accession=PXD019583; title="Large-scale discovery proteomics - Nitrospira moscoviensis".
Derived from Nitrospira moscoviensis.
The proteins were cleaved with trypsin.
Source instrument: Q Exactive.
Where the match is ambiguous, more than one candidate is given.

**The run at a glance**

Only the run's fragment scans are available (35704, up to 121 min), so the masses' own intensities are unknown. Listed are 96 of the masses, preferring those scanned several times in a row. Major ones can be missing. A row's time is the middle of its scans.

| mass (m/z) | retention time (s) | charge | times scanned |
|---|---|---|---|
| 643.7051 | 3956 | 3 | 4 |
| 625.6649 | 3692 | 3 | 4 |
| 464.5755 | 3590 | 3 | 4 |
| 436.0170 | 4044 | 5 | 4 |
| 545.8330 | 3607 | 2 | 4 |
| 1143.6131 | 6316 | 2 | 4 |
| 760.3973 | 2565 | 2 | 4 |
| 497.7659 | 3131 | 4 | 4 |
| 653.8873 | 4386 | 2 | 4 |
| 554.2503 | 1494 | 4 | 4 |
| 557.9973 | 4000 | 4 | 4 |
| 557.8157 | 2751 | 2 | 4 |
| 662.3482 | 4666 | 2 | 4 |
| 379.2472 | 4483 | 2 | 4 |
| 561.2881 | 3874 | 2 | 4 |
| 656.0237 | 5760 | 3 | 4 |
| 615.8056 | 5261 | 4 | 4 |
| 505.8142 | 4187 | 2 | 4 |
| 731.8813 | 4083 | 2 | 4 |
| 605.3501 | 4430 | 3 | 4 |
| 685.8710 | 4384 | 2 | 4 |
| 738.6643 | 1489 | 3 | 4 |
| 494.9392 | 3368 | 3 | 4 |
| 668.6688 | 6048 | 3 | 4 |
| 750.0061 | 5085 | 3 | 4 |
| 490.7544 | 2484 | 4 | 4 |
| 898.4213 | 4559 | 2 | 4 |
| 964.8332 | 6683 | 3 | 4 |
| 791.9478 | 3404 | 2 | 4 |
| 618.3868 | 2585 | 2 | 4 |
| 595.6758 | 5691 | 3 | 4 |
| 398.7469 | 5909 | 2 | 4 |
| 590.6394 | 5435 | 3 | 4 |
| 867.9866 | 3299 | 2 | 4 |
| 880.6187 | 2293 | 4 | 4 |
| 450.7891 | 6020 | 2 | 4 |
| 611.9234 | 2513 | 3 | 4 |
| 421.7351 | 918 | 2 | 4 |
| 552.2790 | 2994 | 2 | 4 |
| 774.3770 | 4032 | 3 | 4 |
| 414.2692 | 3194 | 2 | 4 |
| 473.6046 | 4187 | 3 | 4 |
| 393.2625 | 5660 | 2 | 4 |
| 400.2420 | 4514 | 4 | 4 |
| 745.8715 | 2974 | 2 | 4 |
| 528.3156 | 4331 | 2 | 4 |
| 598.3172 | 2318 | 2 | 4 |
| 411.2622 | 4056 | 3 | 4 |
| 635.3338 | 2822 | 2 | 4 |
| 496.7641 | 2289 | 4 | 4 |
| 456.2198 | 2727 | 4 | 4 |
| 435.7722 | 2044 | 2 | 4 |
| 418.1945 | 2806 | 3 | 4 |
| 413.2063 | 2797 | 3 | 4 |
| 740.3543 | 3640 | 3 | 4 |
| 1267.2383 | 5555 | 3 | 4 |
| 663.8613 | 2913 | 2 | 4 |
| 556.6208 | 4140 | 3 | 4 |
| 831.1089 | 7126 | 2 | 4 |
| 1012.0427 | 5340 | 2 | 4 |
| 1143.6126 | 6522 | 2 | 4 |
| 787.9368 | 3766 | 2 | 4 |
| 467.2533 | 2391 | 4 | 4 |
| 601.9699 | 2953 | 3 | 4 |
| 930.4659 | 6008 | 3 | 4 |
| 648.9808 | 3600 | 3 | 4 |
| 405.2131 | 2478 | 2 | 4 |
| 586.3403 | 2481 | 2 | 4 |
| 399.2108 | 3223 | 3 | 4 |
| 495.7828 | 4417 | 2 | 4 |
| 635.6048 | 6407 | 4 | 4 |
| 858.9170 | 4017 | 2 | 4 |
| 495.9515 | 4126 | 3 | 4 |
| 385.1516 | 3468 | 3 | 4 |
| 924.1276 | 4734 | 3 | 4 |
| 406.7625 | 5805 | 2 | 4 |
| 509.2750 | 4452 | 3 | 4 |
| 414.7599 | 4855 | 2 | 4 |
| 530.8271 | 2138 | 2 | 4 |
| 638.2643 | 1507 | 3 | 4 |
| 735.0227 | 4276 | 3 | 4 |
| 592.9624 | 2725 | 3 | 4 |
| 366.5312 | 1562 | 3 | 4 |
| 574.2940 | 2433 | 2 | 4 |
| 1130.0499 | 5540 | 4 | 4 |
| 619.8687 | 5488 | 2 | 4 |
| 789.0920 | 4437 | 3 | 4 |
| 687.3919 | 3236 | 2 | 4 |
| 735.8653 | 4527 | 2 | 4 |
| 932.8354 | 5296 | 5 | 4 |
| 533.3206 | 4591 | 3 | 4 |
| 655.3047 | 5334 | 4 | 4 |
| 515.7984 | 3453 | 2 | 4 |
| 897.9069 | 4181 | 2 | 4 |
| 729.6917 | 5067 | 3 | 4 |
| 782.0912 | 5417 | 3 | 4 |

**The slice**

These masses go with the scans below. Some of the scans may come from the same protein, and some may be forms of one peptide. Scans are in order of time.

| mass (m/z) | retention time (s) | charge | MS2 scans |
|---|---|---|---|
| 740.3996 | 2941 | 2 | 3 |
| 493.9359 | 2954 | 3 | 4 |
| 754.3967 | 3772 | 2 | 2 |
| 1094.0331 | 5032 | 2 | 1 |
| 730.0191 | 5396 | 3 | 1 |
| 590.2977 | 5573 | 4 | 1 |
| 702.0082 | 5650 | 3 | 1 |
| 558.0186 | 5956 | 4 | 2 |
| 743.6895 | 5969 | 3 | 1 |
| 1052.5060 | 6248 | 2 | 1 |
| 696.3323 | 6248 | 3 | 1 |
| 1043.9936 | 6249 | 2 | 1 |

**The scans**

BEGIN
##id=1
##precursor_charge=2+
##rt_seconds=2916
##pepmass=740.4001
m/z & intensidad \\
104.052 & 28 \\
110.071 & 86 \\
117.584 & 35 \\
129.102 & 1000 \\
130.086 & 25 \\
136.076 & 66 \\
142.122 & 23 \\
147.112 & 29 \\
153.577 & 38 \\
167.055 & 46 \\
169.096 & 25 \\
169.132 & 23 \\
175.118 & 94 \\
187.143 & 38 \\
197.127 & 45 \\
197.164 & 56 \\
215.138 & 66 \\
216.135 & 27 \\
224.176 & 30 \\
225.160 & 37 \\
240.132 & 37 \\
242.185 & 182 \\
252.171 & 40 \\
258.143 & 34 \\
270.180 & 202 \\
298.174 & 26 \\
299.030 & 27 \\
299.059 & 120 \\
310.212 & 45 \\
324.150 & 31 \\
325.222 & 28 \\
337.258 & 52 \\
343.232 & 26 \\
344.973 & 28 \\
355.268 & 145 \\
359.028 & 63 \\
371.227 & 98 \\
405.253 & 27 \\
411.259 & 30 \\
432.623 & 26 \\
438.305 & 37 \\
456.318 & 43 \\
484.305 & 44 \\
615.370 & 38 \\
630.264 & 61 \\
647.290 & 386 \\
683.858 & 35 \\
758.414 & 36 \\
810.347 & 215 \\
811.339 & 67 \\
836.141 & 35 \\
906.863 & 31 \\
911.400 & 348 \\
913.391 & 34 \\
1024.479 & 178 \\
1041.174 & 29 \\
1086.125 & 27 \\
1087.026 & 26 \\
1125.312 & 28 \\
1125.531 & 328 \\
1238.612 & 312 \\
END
Matched peaks: y1 +R = 175.12; y6 = 647.29; y6++ = 324.15; y7 +Y = 810.35; y8 +T = 911.40; y9 +L = 1024.48; y10 +T = 1125.53; y11 +L = 1238.61; y12++ +K = 683.86; b2 +IK = 242.19; b3 +L = 355.27; b4 +T = 456.32; y6-NH3 = 630.26; b2-H2O = 224.18; b2-NH3 = 225.16; b3-H2O = 337.26; b4-H2O = 438.31; internal PA = 169.10; internal LT-CO = 187.14; internal LT-H2O = 197.13; internal LT = 215.14; internal KLT-H2O = 325.22; internal KLT = 343.23; immonium Y = 136.08
Peptide matches:
#1 IKLTLTYPASC[Carbamidomethyl]GR | confident, 99%
From: Peroxiredoxin (bcp3, A0A0K2GCR5)

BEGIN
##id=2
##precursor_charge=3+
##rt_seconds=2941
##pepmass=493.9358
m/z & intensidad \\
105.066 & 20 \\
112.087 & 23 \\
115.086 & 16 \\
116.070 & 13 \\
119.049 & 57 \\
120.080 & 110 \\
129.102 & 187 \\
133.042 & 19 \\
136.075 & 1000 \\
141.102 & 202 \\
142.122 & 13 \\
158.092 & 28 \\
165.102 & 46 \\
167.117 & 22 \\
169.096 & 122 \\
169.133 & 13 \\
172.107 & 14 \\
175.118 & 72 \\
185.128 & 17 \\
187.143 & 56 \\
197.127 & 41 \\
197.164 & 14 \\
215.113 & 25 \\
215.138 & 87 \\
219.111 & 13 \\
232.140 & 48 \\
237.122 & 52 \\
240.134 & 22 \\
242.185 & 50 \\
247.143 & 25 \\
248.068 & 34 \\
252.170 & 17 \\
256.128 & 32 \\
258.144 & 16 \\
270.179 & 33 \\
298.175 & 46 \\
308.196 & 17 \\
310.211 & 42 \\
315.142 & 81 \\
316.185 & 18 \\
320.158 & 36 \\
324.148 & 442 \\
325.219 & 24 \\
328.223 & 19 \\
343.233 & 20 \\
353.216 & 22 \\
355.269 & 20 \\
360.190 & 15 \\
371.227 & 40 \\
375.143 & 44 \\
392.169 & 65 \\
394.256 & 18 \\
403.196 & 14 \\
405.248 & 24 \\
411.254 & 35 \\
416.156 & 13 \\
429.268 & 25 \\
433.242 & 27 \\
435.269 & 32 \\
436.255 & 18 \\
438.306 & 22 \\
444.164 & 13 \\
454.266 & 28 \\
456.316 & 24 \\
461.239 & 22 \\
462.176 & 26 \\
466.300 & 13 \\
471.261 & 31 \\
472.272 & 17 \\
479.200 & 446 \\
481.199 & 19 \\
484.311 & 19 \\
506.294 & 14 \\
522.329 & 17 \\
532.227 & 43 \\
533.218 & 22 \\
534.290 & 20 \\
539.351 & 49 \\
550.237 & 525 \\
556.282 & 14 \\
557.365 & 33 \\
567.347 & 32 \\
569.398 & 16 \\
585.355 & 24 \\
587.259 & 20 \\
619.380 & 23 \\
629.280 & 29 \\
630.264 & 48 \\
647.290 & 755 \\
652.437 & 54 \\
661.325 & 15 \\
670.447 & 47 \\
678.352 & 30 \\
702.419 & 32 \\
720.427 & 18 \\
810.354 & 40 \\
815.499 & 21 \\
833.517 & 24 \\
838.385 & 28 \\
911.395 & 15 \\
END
The same neutral mass as scan 1, in a different charge state and at about the same time. The peaks in common include scan 1's b2, b3, b4, y1, y6, y6++, y7 and y8.
Matched peaks: y1 +R = 175.12; y2 +G = 232.14; y3 +C[Carbamidomethyl] = 392.17; y4 +S = 479.20; y5 +A = 550.24; y6 +P = 647.29; y6++ = 324.15; y7 +Y = 810.35; y8 +T = 911.40; b2 +IK = 242.19; b3 +L = 355.27; b4 +T = 456.32; b5 +L = 569.40; b6 +T = 670.45; y1-NH3 = 158.09; y2-NH3 = 215.11; y3-NH3 = 375.14; y4-NH3 = 462.18; y5-H2O = 532.23; y6-H2O = 629.28; y6-NH3 = 630.26; y6-H2O++ = 315.14; b3-H2O++ = 169.13; b4-H2O = 438.31; b6-H2O = 652.44; b7-H2O = 815.50; internal PA-CO = 141.10; internal PA = 169.10; internal LT-CO = 187.14; internal LT-H2O = 197.13; internal LT = 215.14; internal SC[Carbamidomethyl] = 248.07; internal PAS = 256.13; internal TLT-H2O = 298.18; internal LTL-H2O = 310.21; internal TLT = 316.19; internal LTL = 328.22; internal KLT = 343.23; internal PASC[Carbamidomethyl] = 416.16; internal LTLT = 429.27; immonium R-NH3 = 112.09; immonium C(cam) = 133.04; immonium Y = 136.08
Peptide matches:
#1 IKLTLTYPASC[Carbamidomethyl]GR | confident, 98%
From: Peroxiredoxin (bcp3, A0A0K2GCR5)

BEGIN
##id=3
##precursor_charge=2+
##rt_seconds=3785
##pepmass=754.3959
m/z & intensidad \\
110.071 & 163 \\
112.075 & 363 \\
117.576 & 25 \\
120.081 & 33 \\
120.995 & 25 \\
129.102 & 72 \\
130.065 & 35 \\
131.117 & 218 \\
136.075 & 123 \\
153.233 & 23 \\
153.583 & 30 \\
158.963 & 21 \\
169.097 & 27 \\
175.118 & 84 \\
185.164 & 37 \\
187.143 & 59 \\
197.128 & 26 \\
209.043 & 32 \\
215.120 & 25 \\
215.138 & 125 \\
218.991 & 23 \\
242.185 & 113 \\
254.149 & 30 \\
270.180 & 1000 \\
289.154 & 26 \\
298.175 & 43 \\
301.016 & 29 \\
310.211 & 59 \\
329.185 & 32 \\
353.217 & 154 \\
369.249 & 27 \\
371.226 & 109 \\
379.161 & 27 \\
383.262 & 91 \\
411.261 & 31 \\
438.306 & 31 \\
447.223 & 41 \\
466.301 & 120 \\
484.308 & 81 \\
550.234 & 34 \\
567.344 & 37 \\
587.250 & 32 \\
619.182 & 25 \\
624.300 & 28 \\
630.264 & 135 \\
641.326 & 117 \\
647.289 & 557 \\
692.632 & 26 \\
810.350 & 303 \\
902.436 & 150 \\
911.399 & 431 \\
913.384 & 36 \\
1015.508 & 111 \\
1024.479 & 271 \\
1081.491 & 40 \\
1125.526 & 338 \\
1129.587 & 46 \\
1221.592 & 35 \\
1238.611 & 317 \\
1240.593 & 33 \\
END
Relative to scan 1, the neutral mass is about 27.99 Da heavier. The peaks in common include that scan's y1, y6, y7, y8, y9, y10 and y11. Moved by the same mass: scan 1's b2 to 270.18, b3 to 383.26, b4 to 484.31.
Matched peaks: y1 +R = 175.12; y5 = 550.23; y6 +P = 647.29; y7 +Y = 810.35; y8 +T = 911.40; y9 +L = 1024.48; y10 +T = 1125.53; y11 +L = 1238.61; b2 +IK[Formyl] = 270.18; b3 +L = 383.26; b4 +T = 484.31; y6-NH3 = 630.26; y11-NH3 = 1221.59; b4-H2O = 466.30; a2 = 242.19; internal PA = 169.10; internal LT-CO = 187.14; internal LT-H2O = 197.13; internal LT = 215.14; internal K[Formyl]LT-H2O = 353.22; internal K[Formyl]LT = 371.23; immonium Y = 136.08
Peptide matches:
#1 IK[Formyl]LTLTYPASC[Carbamidomethyl]GR | probable, 85%
#2 [Formyl]-IKLTLTYPASC[Carbamidomethyl]GR | unlikely, 5%
From: Peroxiredoxin (bcp3, A0A0K2GCR5)

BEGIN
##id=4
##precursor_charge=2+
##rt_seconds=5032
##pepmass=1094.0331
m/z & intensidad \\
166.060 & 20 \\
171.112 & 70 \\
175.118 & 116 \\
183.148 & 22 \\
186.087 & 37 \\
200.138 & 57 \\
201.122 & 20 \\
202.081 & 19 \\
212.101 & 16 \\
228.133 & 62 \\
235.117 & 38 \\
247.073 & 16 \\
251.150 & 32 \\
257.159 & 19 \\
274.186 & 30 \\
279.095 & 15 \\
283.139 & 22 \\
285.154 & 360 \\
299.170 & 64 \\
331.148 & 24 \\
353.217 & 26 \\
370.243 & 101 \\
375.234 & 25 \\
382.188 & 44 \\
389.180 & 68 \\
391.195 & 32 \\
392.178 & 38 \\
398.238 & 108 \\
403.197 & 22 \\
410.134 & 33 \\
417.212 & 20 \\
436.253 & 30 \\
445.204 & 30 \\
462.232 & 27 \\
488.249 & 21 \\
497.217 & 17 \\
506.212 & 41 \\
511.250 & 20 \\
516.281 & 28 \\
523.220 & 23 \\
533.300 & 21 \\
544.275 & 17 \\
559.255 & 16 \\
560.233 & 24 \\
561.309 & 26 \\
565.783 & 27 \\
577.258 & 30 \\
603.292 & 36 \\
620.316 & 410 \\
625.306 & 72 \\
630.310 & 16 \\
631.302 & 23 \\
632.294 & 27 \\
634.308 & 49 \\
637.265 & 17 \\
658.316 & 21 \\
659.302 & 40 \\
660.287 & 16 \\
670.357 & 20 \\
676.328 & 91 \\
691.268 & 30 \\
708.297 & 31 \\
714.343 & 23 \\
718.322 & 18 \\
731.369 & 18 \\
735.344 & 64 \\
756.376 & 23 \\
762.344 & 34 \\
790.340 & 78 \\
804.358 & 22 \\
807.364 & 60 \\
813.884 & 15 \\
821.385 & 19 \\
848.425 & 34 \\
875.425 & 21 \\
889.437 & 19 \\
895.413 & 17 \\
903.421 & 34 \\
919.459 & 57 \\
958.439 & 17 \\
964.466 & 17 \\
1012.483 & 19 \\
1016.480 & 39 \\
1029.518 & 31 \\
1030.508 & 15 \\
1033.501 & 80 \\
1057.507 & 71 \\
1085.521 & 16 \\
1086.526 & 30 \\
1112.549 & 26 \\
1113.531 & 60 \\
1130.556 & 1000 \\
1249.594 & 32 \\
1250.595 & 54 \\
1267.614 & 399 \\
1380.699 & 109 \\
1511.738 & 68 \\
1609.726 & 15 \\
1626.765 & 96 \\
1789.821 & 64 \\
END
Matched peaks: y1 +R = 175.12; y2 +V = 274.19; y3 +T = 375.23; y5 +NM = 620.32; y6 +D = 735.34; y7 +L = 848.43; y8 +A = 919.46; y9 +N = 1033.50; y10 +P = 1130.56; y10++ = 565.78; y11 +H = 1267.61; y11++ = 634.31; y12 +I = 1380.70; y13 +M = 1511.74; y13++ = 756.38; y14 +D = 1626.77; y14++ = 813.88; y15 +Y = 1789.82; y15++ = 895.41; b2 +VA = 171.11; b3 +N = 285.15; b4 +L = 398.24; b6 +YD = 676.33; b7 +M = 807.36; b9 +IH = 1057.51; y5-NH3 = 603.29; y6-NH3 = 718.32; y9-NH3 = 1016.48; y10-H2O = 1112.55; y10-NH3 = 1113.53; y11-H2O = 1249.59; y11-H2O++ = 625.31; y14-NH3 = 1609.73; b5-NH3 = 544.28; b6-H2O = 658.32; b6-NH3 = 659.30; b7-NH3 = 790.34; b8-NH3 = 903.42; b11-H2O = 1250.60; a3 = 257.16; a4 = 370.24; a9 = 1029.52; precursor-NH3++ = 1085.52; internal AN = 186.09; internal NL-CO = 200.14; internal TV = 201.12; internal PN = 212.10; internal NL = 228.13; internal HP = 235.12; internal DM = 247.07; internal IH = 251.15; internal YD = 279.10; internal PNA = 283.14; internal ANL = 299.17; internal MIH = 382.19; internal NLY = 391.20; internal LYD = 392.18; internal YDM = 410.13; internal ANLY = 462.23; internal DMIH = 497.22; internal PNALD = 511.25; internal LYDM = 523.22
Peptide matches:
#1 VANLYDMIHPNALDNMTVR | confident, 99%
From: Peroxiredoxin (bcp3, A0A0K2GCR5)

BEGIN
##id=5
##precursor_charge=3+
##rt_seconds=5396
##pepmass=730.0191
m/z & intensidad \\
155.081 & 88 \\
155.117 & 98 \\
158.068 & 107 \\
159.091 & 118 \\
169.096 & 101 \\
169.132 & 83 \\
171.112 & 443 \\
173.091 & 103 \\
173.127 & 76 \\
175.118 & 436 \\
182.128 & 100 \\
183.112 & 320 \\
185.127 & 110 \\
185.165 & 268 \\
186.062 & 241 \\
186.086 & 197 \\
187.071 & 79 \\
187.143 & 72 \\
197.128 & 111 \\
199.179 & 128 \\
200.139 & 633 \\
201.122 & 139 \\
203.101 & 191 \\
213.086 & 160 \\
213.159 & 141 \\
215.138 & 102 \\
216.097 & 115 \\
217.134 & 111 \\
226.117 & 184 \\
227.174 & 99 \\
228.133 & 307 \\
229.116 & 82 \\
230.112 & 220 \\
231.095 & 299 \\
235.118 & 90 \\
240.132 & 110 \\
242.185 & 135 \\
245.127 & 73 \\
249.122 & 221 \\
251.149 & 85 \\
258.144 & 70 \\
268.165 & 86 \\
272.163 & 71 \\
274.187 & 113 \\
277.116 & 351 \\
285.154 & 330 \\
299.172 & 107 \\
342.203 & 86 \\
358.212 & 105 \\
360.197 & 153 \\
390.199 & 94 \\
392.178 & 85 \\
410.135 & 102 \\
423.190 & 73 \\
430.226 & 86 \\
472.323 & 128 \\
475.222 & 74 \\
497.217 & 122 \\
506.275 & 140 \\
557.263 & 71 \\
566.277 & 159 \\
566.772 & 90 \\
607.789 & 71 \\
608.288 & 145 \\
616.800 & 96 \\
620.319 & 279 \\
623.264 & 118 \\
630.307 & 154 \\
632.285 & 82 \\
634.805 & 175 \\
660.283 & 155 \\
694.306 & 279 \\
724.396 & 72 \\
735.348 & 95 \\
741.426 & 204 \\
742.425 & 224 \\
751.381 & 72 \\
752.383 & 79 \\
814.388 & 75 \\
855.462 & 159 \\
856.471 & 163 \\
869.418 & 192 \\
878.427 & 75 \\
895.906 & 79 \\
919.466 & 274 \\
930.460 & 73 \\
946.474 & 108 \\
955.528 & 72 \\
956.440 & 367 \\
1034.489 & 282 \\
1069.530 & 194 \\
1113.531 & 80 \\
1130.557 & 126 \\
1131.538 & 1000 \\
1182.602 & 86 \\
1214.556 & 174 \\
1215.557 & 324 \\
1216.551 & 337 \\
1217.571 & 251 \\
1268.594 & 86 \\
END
Against scan 4, this peptide measures about 0.98 Da heavier. Shared peaks include scan 4's b2, b3, y1, y2, y5, y6 and y8. Shifted by that mass, divided by the ion's charge: scan 4's y9 to 1034.49, y10 to 1131.54, y10++ to 566.28, y11 to 1268.59, y11++ to 634.81.
Matched peaks: y1 +R = 175.12; y2 +V = 274.19; y4 +MT = 506.28; y5 +N = 620.32; y6 +D = 735.35; y8 +AL = 919.47; y9 +N[Deamidated] = 1034.49; y10 +P = 1131.54; y10++ = 566.28; y11 +H = 1268.59; y11++ = 634.81; y14++ +DMI = 814.39; y15++ +Y = 895.91; b2 +VA = 171.11; b3 +N = 285.15; y3-NH3 = 358.21; y4-NH3++ = 245.13; y10-H2O = 1113.53; y10-H2O++ = 557.26; internal ANL = 299.17; internal LYD = 392.18; internal YDM = 410.14; internal DMIH = 497.22
Peptide matches:
#1 VANLYDMIHPN[Deamidated]ALDNMTVR | confident, 99%
From: Peroxiredoxin (bcp3, A0A0K2GCR5)

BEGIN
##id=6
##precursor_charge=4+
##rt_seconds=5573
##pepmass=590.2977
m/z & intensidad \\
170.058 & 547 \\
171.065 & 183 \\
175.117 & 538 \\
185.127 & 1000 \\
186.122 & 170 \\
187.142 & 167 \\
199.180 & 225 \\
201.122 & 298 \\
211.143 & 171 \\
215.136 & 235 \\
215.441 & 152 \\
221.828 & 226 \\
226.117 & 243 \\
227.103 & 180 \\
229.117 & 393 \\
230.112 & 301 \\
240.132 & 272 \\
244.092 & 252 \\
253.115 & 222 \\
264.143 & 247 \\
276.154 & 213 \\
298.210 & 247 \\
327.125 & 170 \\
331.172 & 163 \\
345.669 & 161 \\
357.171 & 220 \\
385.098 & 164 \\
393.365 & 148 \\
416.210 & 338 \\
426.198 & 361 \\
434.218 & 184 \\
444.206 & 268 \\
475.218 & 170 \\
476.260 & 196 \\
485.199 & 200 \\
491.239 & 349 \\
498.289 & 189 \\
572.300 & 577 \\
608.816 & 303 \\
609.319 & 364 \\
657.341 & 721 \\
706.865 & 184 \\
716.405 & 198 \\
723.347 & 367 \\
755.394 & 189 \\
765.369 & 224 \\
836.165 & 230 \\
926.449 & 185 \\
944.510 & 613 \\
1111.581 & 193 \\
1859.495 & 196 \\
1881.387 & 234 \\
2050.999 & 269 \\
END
Matched peaks: y5 = 723.35; b2 +AL = 185.13; b3 +L = 298.21; b5 +AE = 498.29
Peptide matches:
#1 ALLAEKPQSGDYFTLDQFWK at M+1 | possible, 60%
From: Uncharacterized protein (NITMOv2_0363, A0A0K2G7F4), if the peptide is right

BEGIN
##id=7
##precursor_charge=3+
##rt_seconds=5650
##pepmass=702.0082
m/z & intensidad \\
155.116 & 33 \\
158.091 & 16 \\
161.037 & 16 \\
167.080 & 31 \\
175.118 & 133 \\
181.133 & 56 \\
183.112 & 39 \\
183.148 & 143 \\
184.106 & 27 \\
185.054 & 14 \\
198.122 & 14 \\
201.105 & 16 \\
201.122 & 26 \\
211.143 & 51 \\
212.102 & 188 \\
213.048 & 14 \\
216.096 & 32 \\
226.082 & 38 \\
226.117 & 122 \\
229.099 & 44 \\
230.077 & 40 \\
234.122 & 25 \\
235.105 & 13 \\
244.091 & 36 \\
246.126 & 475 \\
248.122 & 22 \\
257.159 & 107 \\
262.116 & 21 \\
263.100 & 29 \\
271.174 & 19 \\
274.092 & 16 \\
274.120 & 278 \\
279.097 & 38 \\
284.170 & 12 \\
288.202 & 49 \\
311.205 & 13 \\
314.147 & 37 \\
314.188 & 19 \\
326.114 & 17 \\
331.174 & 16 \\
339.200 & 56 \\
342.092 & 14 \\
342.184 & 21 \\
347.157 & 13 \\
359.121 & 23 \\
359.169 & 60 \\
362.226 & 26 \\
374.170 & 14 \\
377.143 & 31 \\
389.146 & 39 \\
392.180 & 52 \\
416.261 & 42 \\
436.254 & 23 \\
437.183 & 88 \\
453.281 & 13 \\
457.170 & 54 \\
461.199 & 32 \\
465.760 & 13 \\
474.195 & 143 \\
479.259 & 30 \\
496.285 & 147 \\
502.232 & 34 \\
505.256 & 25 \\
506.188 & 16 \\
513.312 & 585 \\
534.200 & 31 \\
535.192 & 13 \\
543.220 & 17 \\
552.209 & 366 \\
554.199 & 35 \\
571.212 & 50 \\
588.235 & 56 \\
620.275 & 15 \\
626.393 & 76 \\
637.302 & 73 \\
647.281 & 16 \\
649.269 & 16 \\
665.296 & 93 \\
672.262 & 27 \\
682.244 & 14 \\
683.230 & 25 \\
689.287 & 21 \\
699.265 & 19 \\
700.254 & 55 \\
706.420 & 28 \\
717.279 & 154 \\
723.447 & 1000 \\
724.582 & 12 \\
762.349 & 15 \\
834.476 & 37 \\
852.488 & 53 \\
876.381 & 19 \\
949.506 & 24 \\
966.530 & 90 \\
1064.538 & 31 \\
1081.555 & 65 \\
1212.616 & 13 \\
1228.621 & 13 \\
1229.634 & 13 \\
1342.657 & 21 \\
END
Matched peaks: y1 +R = 175.12; y2 +I = 288.20; y3 +Q = 416.26; y4 +P = 513.31; y4++ = 257.16; y5 +L = 626.39; y6 +P = 723.45; y6++ = 362.23; y7 +E = 852.49; y8 +N = 966.53; y9 +D = 1081.56; y10 +F = 1228.62; y11 +N = 1342.66; b2 +C[Carbamidomethyl]L = 274.12; b3 +Y = 437.18; b4 +D = 552.21; b5 +I = 665.30; b6 +P = 762.35; b7 +N = 876.38; y1-NH3 = 158.09; y2-NH3 = 271.17; y4-NH3 = 496.29; y6-NH3 = 706.42; y7-H2O = 834.48; y8-NH3 = 949.51; y9-NH3 = 1064.54; b4-H2O = 534.20; b5-H2O = 647.28; a2 = 246.13; a5 = 637.30; internal IP-CO = 183.15; internal PN-CO = 184.11; internal PQ-CO = 198.12; internal IP = 211.14; internal PN = 212.10; internal NE-CO = 216.10; internal NE-H2O = 226.08; internal PQ = 226.12; internal DN = 230.08; internal NF-CO = 234.12; internal FD-CO = 235.11; internal NE = 244.09; internal NF = 262.12; internal FD = 263.10; internal YD = 279.10; internal LPQ = 339.20; internal PNF = 359.17; internal NFD = 377.14; internal LYD = 392.18; internal PLPQ = 436.25; internal PNFD = 474.20; internal FDNE = 506.19; internal PNFDN = 588.24; internal PNFDNE = 717.28; y10 isotope = 1229.63
Peptide matches:
#1 C[Carbamidomethyl]LYDIPNFDNEPLPQIR | confident, 99%
From: Uncharacterized protein (NITMOv2_0363, A0A0K2G7F4)

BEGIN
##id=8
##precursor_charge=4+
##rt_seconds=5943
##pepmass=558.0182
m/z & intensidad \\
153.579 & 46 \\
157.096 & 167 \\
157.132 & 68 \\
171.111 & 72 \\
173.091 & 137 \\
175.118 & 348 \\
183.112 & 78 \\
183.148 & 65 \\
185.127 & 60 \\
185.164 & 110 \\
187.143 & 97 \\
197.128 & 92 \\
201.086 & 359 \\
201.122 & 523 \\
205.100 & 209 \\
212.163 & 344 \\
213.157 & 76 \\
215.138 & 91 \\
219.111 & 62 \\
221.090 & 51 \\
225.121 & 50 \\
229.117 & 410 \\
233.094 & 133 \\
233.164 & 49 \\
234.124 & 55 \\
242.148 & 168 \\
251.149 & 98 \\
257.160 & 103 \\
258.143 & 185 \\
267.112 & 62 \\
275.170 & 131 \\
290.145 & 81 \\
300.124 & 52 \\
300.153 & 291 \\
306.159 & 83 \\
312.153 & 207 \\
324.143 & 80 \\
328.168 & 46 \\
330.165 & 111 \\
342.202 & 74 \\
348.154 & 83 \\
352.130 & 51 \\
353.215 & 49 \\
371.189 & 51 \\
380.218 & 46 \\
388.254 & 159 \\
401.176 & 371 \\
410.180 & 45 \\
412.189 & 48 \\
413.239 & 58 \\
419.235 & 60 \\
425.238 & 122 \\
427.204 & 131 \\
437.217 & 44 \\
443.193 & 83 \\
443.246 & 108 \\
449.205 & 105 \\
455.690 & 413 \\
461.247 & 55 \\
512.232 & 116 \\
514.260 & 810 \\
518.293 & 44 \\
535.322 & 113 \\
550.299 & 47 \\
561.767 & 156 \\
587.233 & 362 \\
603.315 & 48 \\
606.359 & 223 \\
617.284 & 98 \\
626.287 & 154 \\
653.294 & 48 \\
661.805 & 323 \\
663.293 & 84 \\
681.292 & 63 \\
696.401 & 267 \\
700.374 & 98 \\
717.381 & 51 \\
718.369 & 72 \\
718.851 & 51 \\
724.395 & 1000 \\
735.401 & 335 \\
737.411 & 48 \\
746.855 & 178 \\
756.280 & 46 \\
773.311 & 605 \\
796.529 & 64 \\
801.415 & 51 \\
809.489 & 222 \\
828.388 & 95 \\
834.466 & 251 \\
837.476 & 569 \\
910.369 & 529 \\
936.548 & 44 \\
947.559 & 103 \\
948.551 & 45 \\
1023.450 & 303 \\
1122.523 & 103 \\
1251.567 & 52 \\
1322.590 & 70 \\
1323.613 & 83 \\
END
Matched peaks: y1 +R = 175.12; y2 +D = 290.15; y3 +H = 427.20; y4 +C[Carbamidomethyl] = 587.23; y5 +W = 773.31; y6 +H = 910.37; y6++ = 455.69; y7 +L = 1023.45; y7++ = 512.23; y8 +V = 1122.52; y8++ = 561.77; y9 +E = 1251.57; y9++ = 626.29; y10 +A = 1322.59; y10++ = 661.81; y12++ +GI = 746.86; y13++ +Y = 828.39; b2 +ID = 229.12; b3 +I = 342.20; b4 +T = 443.25; y3-NH3 = 410.18; y3-H2O++ = 205.10; y5-NH3 = 756.28; y9-H2O++ = 617.28; y10-NH3++ = 653.29; b4-H2O = 425.24; a2 = 201.12; internal GIA = 242.15; internal AEV = 300.15; internal DIT-H2O = 312.15; internal DIT = 330.17; internal MYG = 352.13; internal GIAE = 371.19; internal IAEV = 413.24
Peptide matches:
#1 IDITMYGIAEVLHWC[Carbamidomethyl]HDR | confident, 99%
From: Uncharacterized protein (NITMOv2_0363, A0A0K2G7F4)
Likely also present: REDIPLLVEAFLQK (3+, m/z 557.65): y2 = 275.17; y3 = 388.25; b3 = 401.18; b4 = 514.26; y4 = 535.32; y5 = 606.36; b6 = 724.40; y6 = 735.40; y7 = 834.47; b7 = 837.48; b8 = 936.55; y8 = 947.56

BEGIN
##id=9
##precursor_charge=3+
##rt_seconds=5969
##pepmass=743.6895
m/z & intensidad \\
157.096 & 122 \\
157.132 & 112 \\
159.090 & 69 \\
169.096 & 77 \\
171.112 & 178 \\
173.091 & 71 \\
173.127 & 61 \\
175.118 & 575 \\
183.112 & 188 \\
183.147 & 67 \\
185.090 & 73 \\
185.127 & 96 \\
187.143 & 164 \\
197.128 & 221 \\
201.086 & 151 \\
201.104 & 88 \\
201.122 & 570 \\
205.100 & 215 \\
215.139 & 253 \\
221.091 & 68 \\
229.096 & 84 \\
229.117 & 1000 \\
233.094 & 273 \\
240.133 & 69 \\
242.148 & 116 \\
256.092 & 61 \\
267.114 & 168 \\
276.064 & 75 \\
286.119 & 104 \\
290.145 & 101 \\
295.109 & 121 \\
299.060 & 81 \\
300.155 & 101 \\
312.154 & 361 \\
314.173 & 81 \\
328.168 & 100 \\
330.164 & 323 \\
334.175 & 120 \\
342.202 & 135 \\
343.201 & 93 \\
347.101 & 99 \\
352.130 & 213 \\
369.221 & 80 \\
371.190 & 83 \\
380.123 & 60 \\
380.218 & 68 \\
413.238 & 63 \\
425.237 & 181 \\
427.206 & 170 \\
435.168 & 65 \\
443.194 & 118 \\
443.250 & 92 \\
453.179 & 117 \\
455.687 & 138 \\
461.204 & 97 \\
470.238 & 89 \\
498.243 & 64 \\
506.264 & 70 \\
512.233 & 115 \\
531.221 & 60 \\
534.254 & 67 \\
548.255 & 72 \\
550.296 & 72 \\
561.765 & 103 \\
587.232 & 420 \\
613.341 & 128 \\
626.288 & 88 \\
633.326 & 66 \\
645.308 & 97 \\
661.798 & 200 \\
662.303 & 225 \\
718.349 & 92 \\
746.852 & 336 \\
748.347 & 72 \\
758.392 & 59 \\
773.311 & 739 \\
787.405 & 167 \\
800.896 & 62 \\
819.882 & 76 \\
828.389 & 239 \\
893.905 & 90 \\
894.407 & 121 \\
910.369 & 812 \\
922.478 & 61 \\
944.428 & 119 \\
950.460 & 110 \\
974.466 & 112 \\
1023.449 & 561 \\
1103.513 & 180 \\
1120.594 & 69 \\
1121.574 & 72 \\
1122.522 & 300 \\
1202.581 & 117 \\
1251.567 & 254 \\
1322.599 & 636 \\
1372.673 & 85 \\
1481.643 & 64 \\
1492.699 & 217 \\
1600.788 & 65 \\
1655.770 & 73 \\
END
Same neutral mass as scan 8, at another charge and at about the same time. Recurring here: that scan's y8, y8++, y9, y9++, y10, y10++, y12++ and y13++.
Matched peaks: y1 +R = 175.12; y2 +D = 290.15; y3 +H = 427.21; y4 +C[Carbamidomethyl] = 587.23; y5 +W = 773.31; y6 +H = 910.37; y6++ = 455.69; y7 +L = 1023.45; y7++ = 512.23; y8 +V = 1122.52; y8++ = 561.77; y9 +E = 1251.57; y9++ = 626.29; y10 +A = 1322.60; y10++ = 661.80; y11++ +I = 718.35; y12 +G = 1492.70; y12++ = 746.85; y13 +Y = 1655.77; y13++ = 828.39; y14++ +M = 893.91; y15++ +T = 944.43; b2 +ID = 229.12; b3 +I = 342.20; b4 +T = 443.25; y3-H2O++ = 205.10; y13-NH3++ = 819.88; b4-H2O = 425.24; a2 = 201.12; internal IA-CO = 157.13; internal GI = 171.11; internal AE-CO = 173.09; internal IA = 185.13; internal IT-CO = 187.14; internal IT-H2O = 197.13; internal AE = 201.09; internal IT = 215.14; internal YG = 221.09; internal TM = 233.09; internal GIA = 242.15; internal MY-CO = 267.11; internal MY = 295.11; internal AEV = 300.16; internal DIT-H2O = 312.15; internal DIT = 330.16; internal YGI = 334.18; internal MYG = 352.13; internal GIAE = 371.19; internal IAEV = 413.24; internal TMYG = 453.18; internal DITM = 461.20; immonium W = 159.09; y10++ isotope = 662.30; y14++ isotope = 894.41
Peptide matches:
#1 IDITMYGIAEVLHWC[Carbamidomethyl]HDR | confident, 99%
From: Uncharacterized protein (NITMOv2_0363, A0A0K2G7F4)

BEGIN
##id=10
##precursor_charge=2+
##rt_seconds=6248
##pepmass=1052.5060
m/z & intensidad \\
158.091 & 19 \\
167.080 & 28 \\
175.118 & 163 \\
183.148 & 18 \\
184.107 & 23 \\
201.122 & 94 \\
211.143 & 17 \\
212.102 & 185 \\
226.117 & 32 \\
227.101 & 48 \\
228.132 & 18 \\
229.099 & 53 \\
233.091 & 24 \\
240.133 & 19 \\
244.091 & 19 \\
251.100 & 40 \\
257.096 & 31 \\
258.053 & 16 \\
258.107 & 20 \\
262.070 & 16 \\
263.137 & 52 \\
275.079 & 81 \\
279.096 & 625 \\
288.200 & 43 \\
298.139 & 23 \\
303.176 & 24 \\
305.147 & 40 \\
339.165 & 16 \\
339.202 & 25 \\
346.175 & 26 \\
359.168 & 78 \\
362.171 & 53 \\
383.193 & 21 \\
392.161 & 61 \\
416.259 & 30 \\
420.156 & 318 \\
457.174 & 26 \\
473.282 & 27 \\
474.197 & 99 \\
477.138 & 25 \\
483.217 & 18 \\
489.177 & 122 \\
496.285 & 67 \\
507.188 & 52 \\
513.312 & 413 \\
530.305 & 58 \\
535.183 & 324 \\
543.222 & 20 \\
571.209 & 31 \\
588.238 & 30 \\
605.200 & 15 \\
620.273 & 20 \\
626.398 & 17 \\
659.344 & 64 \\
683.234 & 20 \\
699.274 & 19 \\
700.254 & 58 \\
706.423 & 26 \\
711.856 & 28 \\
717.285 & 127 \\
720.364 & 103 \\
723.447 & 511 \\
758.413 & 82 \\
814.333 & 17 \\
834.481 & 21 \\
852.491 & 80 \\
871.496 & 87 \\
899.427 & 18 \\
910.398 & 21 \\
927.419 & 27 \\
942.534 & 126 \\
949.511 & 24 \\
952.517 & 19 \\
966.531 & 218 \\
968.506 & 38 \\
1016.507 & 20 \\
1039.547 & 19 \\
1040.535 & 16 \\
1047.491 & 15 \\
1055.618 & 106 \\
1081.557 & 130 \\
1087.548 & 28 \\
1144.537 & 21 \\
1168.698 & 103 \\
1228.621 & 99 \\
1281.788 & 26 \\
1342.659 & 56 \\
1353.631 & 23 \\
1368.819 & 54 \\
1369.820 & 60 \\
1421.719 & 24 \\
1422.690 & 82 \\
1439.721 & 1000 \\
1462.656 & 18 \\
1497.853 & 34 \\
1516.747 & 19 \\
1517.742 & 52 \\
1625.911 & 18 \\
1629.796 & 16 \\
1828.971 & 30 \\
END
Same neutral mass as scan 7, in a different charge state, but 10 min later. The peaks in common include that scan's y4, y5, y6, y7, y8, y9, y10 and y11.
Matched peaks: y1 +R = 175.12; y2 +I = 288.20; y3 +Q = 416.26; y4 +P = 513.31; y5 +L = 626.40; y6 +P = 723.45; y7 +E = 852.49; y8 +N = 966.53; y9 +D = 1081.56; y10 +F = 1228.62; y11 +N = 1342.66; y12 +P = 1439.72; y12++ = 720.36; y1-NH3 = 158.09; y4-NH3 = 496.29; y6-NH3 = 706.42; y7-H2O = 834.48; y8-NH3 = 949.51; y12-H2O = 1421.72; y12-NH3 = 1422.69; y12-NH3++ = 711.86; internal IP-CO = 183.15; internal PN-CO = 184.11; internal IP = 211.14; internal PN = 212.10; internal PQ = 226.12; internal EP = 227.10; internal NE = 244.09; internal YD-CO = 251.10; internal YD = 279.10; internal LPQ = 339.20; internal PNF = 359.17; internal PNFD = 474.20; internal PNFDN = 588.24
Peptide matches:
#1 C[Carbamidomethyl]LYDIPNFDNEPLPQIR | confident, 99%
From: Uncharacterized protein (NITMOv2_0363, A0A0K2G7F4)

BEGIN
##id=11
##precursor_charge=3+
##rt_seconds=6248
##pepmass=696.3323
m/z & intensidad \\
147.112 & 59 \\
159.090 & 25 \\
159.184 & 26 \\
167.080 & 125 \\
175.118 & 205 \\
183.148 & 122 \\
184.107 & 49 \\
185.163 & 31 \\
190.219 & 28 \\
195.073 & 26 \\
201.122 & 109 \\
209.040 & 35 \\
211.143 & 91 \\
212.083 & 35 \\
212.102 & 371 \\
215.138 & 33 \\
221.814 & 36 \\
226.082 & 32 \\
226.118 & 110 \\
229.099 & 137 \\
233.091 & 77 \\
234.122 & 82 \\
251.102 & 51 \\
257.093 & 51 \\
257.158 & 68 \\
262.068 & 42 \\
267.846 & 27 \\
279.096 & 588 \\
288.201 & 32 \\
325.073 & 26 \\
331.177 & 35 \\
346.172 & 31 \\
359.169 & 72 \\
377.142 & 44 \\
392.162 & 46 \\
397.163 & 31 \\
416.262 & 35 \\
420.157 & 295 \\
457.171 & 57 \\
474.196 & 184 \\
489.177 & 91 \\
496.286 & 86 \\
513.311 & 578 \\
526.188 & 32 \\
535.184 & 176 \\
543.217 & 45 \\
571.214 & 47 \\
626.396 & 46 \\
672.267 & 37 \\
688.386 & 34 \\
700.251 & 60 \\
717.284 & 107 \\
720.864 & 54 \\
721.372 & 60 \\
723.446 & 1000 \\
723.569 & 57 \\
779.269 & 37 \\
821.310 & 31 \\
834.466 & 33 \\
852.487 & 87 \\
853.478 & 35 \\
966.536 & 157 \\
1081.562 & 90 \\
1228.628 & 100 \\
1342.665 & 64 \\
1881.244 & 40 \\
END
Against scan 10, the neutral mass is about 17.02 Da lighter. Recurring here: scan 10's y4, y5, y6, y7, y8, y9, y10 and y11.
Matched peaks: y1 +R = 175.12; y2 +I = 288.20; y3 +Q = 416.26; y4 +P = 513.31; y4++ = 257.16; y5 +L = 626.40; y6 +P = 723.45; y7 +E = 852.49; y8 +N = 966.54; y9 +D = 1081.56; y10 +F = 1228.63; y11 +N = 1342.67; b2 +C[Pyro-carbamidomethyl]L = 257.09; b3 +Y = 420.16; b4 +D = 535.18; y4-NH3 = 496.29; a2 = 229.10; a3 = 392.16; internal IP-CO = 183.15; internal PN-CO = 184.11; internal IP = 211.14; internal PN = 212.10; internal PQ = 226.12; internal YD-CO = 251.10; internal YD = 279.10; internal PNF = 359.17; internal NFD = 377.14; internal PNFD = 474.20; internal PNFDNE = 717.28
Peptide matches:
#1 C[Pyro-carbamidomethyl]LYDIPNFDNEPLPQIR | likely, 75%
From: Uncharacterized protein (NITMOv2_0363, A0A0K2G7F4), if the peptide is right

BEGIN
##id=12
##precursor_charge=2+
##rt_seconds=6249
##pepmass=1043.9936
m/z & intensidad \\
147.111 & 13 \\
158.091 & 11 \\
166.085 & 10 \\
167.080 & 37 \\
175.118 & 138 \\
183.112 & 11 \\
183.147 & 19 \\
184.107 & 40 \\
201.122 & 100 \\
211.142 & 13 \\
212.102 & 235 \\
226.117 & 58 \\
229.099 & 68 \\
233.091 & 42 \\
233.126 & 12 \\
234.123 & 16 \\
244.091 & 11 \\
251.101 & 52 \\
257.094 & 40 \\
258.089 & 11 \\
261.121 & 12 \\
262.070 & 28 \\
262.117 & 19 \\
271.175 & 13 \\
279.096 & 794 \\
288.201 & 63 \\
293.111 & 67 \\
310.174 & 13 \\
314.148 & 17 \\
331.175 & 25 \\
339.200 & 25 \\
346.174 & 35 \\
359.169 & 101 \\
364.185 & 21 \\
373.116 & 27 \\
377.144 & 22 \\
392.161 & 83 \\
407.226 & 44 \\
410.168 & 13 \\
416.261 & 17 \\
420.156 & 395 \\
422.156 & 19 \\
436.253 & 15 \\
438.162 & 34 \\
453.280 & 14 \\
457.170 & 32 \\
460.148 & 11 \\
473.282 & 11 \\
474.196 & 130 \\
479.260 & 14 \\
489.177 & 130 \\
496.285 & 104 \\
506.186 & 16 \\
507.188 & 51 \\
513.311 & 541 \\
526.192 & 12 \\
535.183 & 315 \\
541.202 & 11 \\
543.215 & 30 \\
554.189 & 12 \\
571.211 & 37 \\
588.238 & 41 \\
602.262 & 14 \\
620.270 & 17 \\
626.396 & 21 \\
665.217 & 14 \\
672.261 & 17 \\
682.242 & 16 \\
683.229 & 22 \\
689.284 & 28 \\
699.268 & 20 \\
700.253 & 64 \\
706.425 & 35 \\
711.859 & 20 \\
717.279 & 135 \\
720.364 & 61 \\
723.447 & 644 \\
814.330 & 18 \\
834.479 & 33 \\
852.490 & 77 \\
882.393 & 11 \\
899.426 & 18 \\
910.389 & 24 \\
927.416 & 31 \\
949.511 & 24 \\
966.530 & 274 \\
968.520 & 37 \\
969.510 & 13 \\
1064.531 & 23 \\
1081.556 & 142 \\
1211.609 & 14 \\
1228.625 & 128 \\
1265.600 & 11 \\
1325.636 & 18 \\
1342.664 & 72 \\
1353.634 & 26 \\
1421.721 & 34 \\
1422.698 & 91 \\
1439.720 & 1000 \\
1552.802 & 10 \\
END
Compared with scan 10, the neutral mass is about 17.02 Da lighter. The peaks in common include that scan's y6, y7, y8, y9, y10, y11, y12 and y12++.
Matched peaks: y1 +R = 175.12; y2 +I = 288.20; y3 +Q = 416.26; y4 +P = 513.31; y5 +L = 626.40; y6 +P = 723.45; y7 +E = 852.49; y8 +N = 966.53; y9 +D = 1081.56; y10 +F = 1228.63; y11 +N = 1342.66; y12 +P = 1439.72; y12++ = 720.36; y13 +I = 1552.80; b2 +C[Pyro-carbamidomethyl]L = 257.09; b3 +Y = 420.16; b4 +D = 535.18; y1-NH3 = 158.09; y2-NH3 = 271.18; y4-NH3 = 496.29; y6-NH3 = 706.43; y7-H2O = 834.48; y8-NH3 = 949.51; y9-NH3 = 1064.53; y10-NH3 = 1211.61; y11-NH3 = 1325.64; y12-H2O = 1421.72; y12-NH3 = 1422.70; a2 = 229.10; a3 = 392.16; a4 = 507.19; internal IP-CO = 183.15; internal PN-CO = 184.11; internal IP = 211.14; internal PN = 212.10; internal PQ = 226.12; internal NF-CO = 234.12; internal NE = 244.09; internal YD-CO = 251.10; internal NF = 262.12; internal YD = 279.10; internal LPQ = 339.20; internal PNF = 359.17; internal NFD = 377.14; internal PLPQ = 436.25; internal PNFD = 474.20; internal FDNE = 506.19; internal PNFDN = 588.24; internal PNFDNE = 717.28
Peptide matches:
#1 C[Pyro-carbamidomethyl]LYDIPNFDNEPLPQIR | likely, 75%
From: Uncharacterized protein (NITMOv2_0363, A0A0K2G7F4), if the peptide is right

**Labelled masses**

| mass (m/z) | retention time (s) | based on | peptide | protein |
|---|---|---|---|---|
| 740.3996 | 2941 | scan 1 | IKLTLTYPASC[Carbamidomethyl]GR | bcp3 |
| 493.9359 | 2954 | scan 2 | IKLTLTYPASC[Carbamidomethyl]GR | bcp3 |
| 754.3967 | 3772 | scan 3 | IK[Formyl]LTLTYPASC[Carbamidomethyl]GR (site uncertain) | bcp3 |
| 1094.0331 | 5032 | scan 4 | VANLYDMIHPNALDNMTVR | bcp3 |
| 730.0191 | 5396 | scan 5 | VANLYDMIHPN[Deamidated]ALDNMTVR | bcp3 |
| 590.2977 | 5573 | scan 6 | ALLAEKPQSGDYFTLDQFWK at M+1 (uncertain) | Uncharacterized protein (A0A0K2G7F4), if the peptide is right |
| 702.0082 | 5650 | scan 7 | C[Carbamidomethyl]LYDIPNFDNEPLPQIR | Uncharacterized protein (A0A0K2G7F4) |
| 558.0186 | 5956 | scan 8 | IDITMYGIAEVLHWC[Carbamidomethyl]HDR | Uncharacterized protein (A0A0K2G7F4) |
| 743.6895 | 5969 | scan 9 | IDITMYGIAEVLHWC[Carbamidomethyl]HDR | Uncharacterized protein (A0A0K2G7F4) |
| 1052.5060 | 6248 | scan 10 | C[Carbamidomethyl]LYDIPNFDNEPLPQIR | Uncharacterized protein (A0A0K2G7F4) |
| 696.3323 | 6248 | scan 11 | C[Pyro-carbamidomethyl]LYDIPNFDNEPLPQIR (uncertain) | Uncharacterized protein (A0A0K2G7F4), if the peptide is right |
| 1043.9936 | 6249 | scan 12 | C[Pyro-carbamidomethyl]LYDIPNFDNEPLPQIR (uncertain) | Uncharacterized protein (A0A0K2G7F4), if the peptide is right |

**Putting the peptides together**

- Scans 1, 2, 3, 4 and 5: 2 peptides of Peroxiredoxin (bcp3, A0A0K2GCR5). These scans cover residues 104-122 and 133-145 of its 211 residues.
- Scans 7, 8, 9 and 10: 2 peptides of Uncharacterized protein (NITMOv2_0363, A0A0K2G7F4). These scans cover residues 7-24 and 79-95 of its 106 residues. Scans 6, 11 and 12 may belong here too.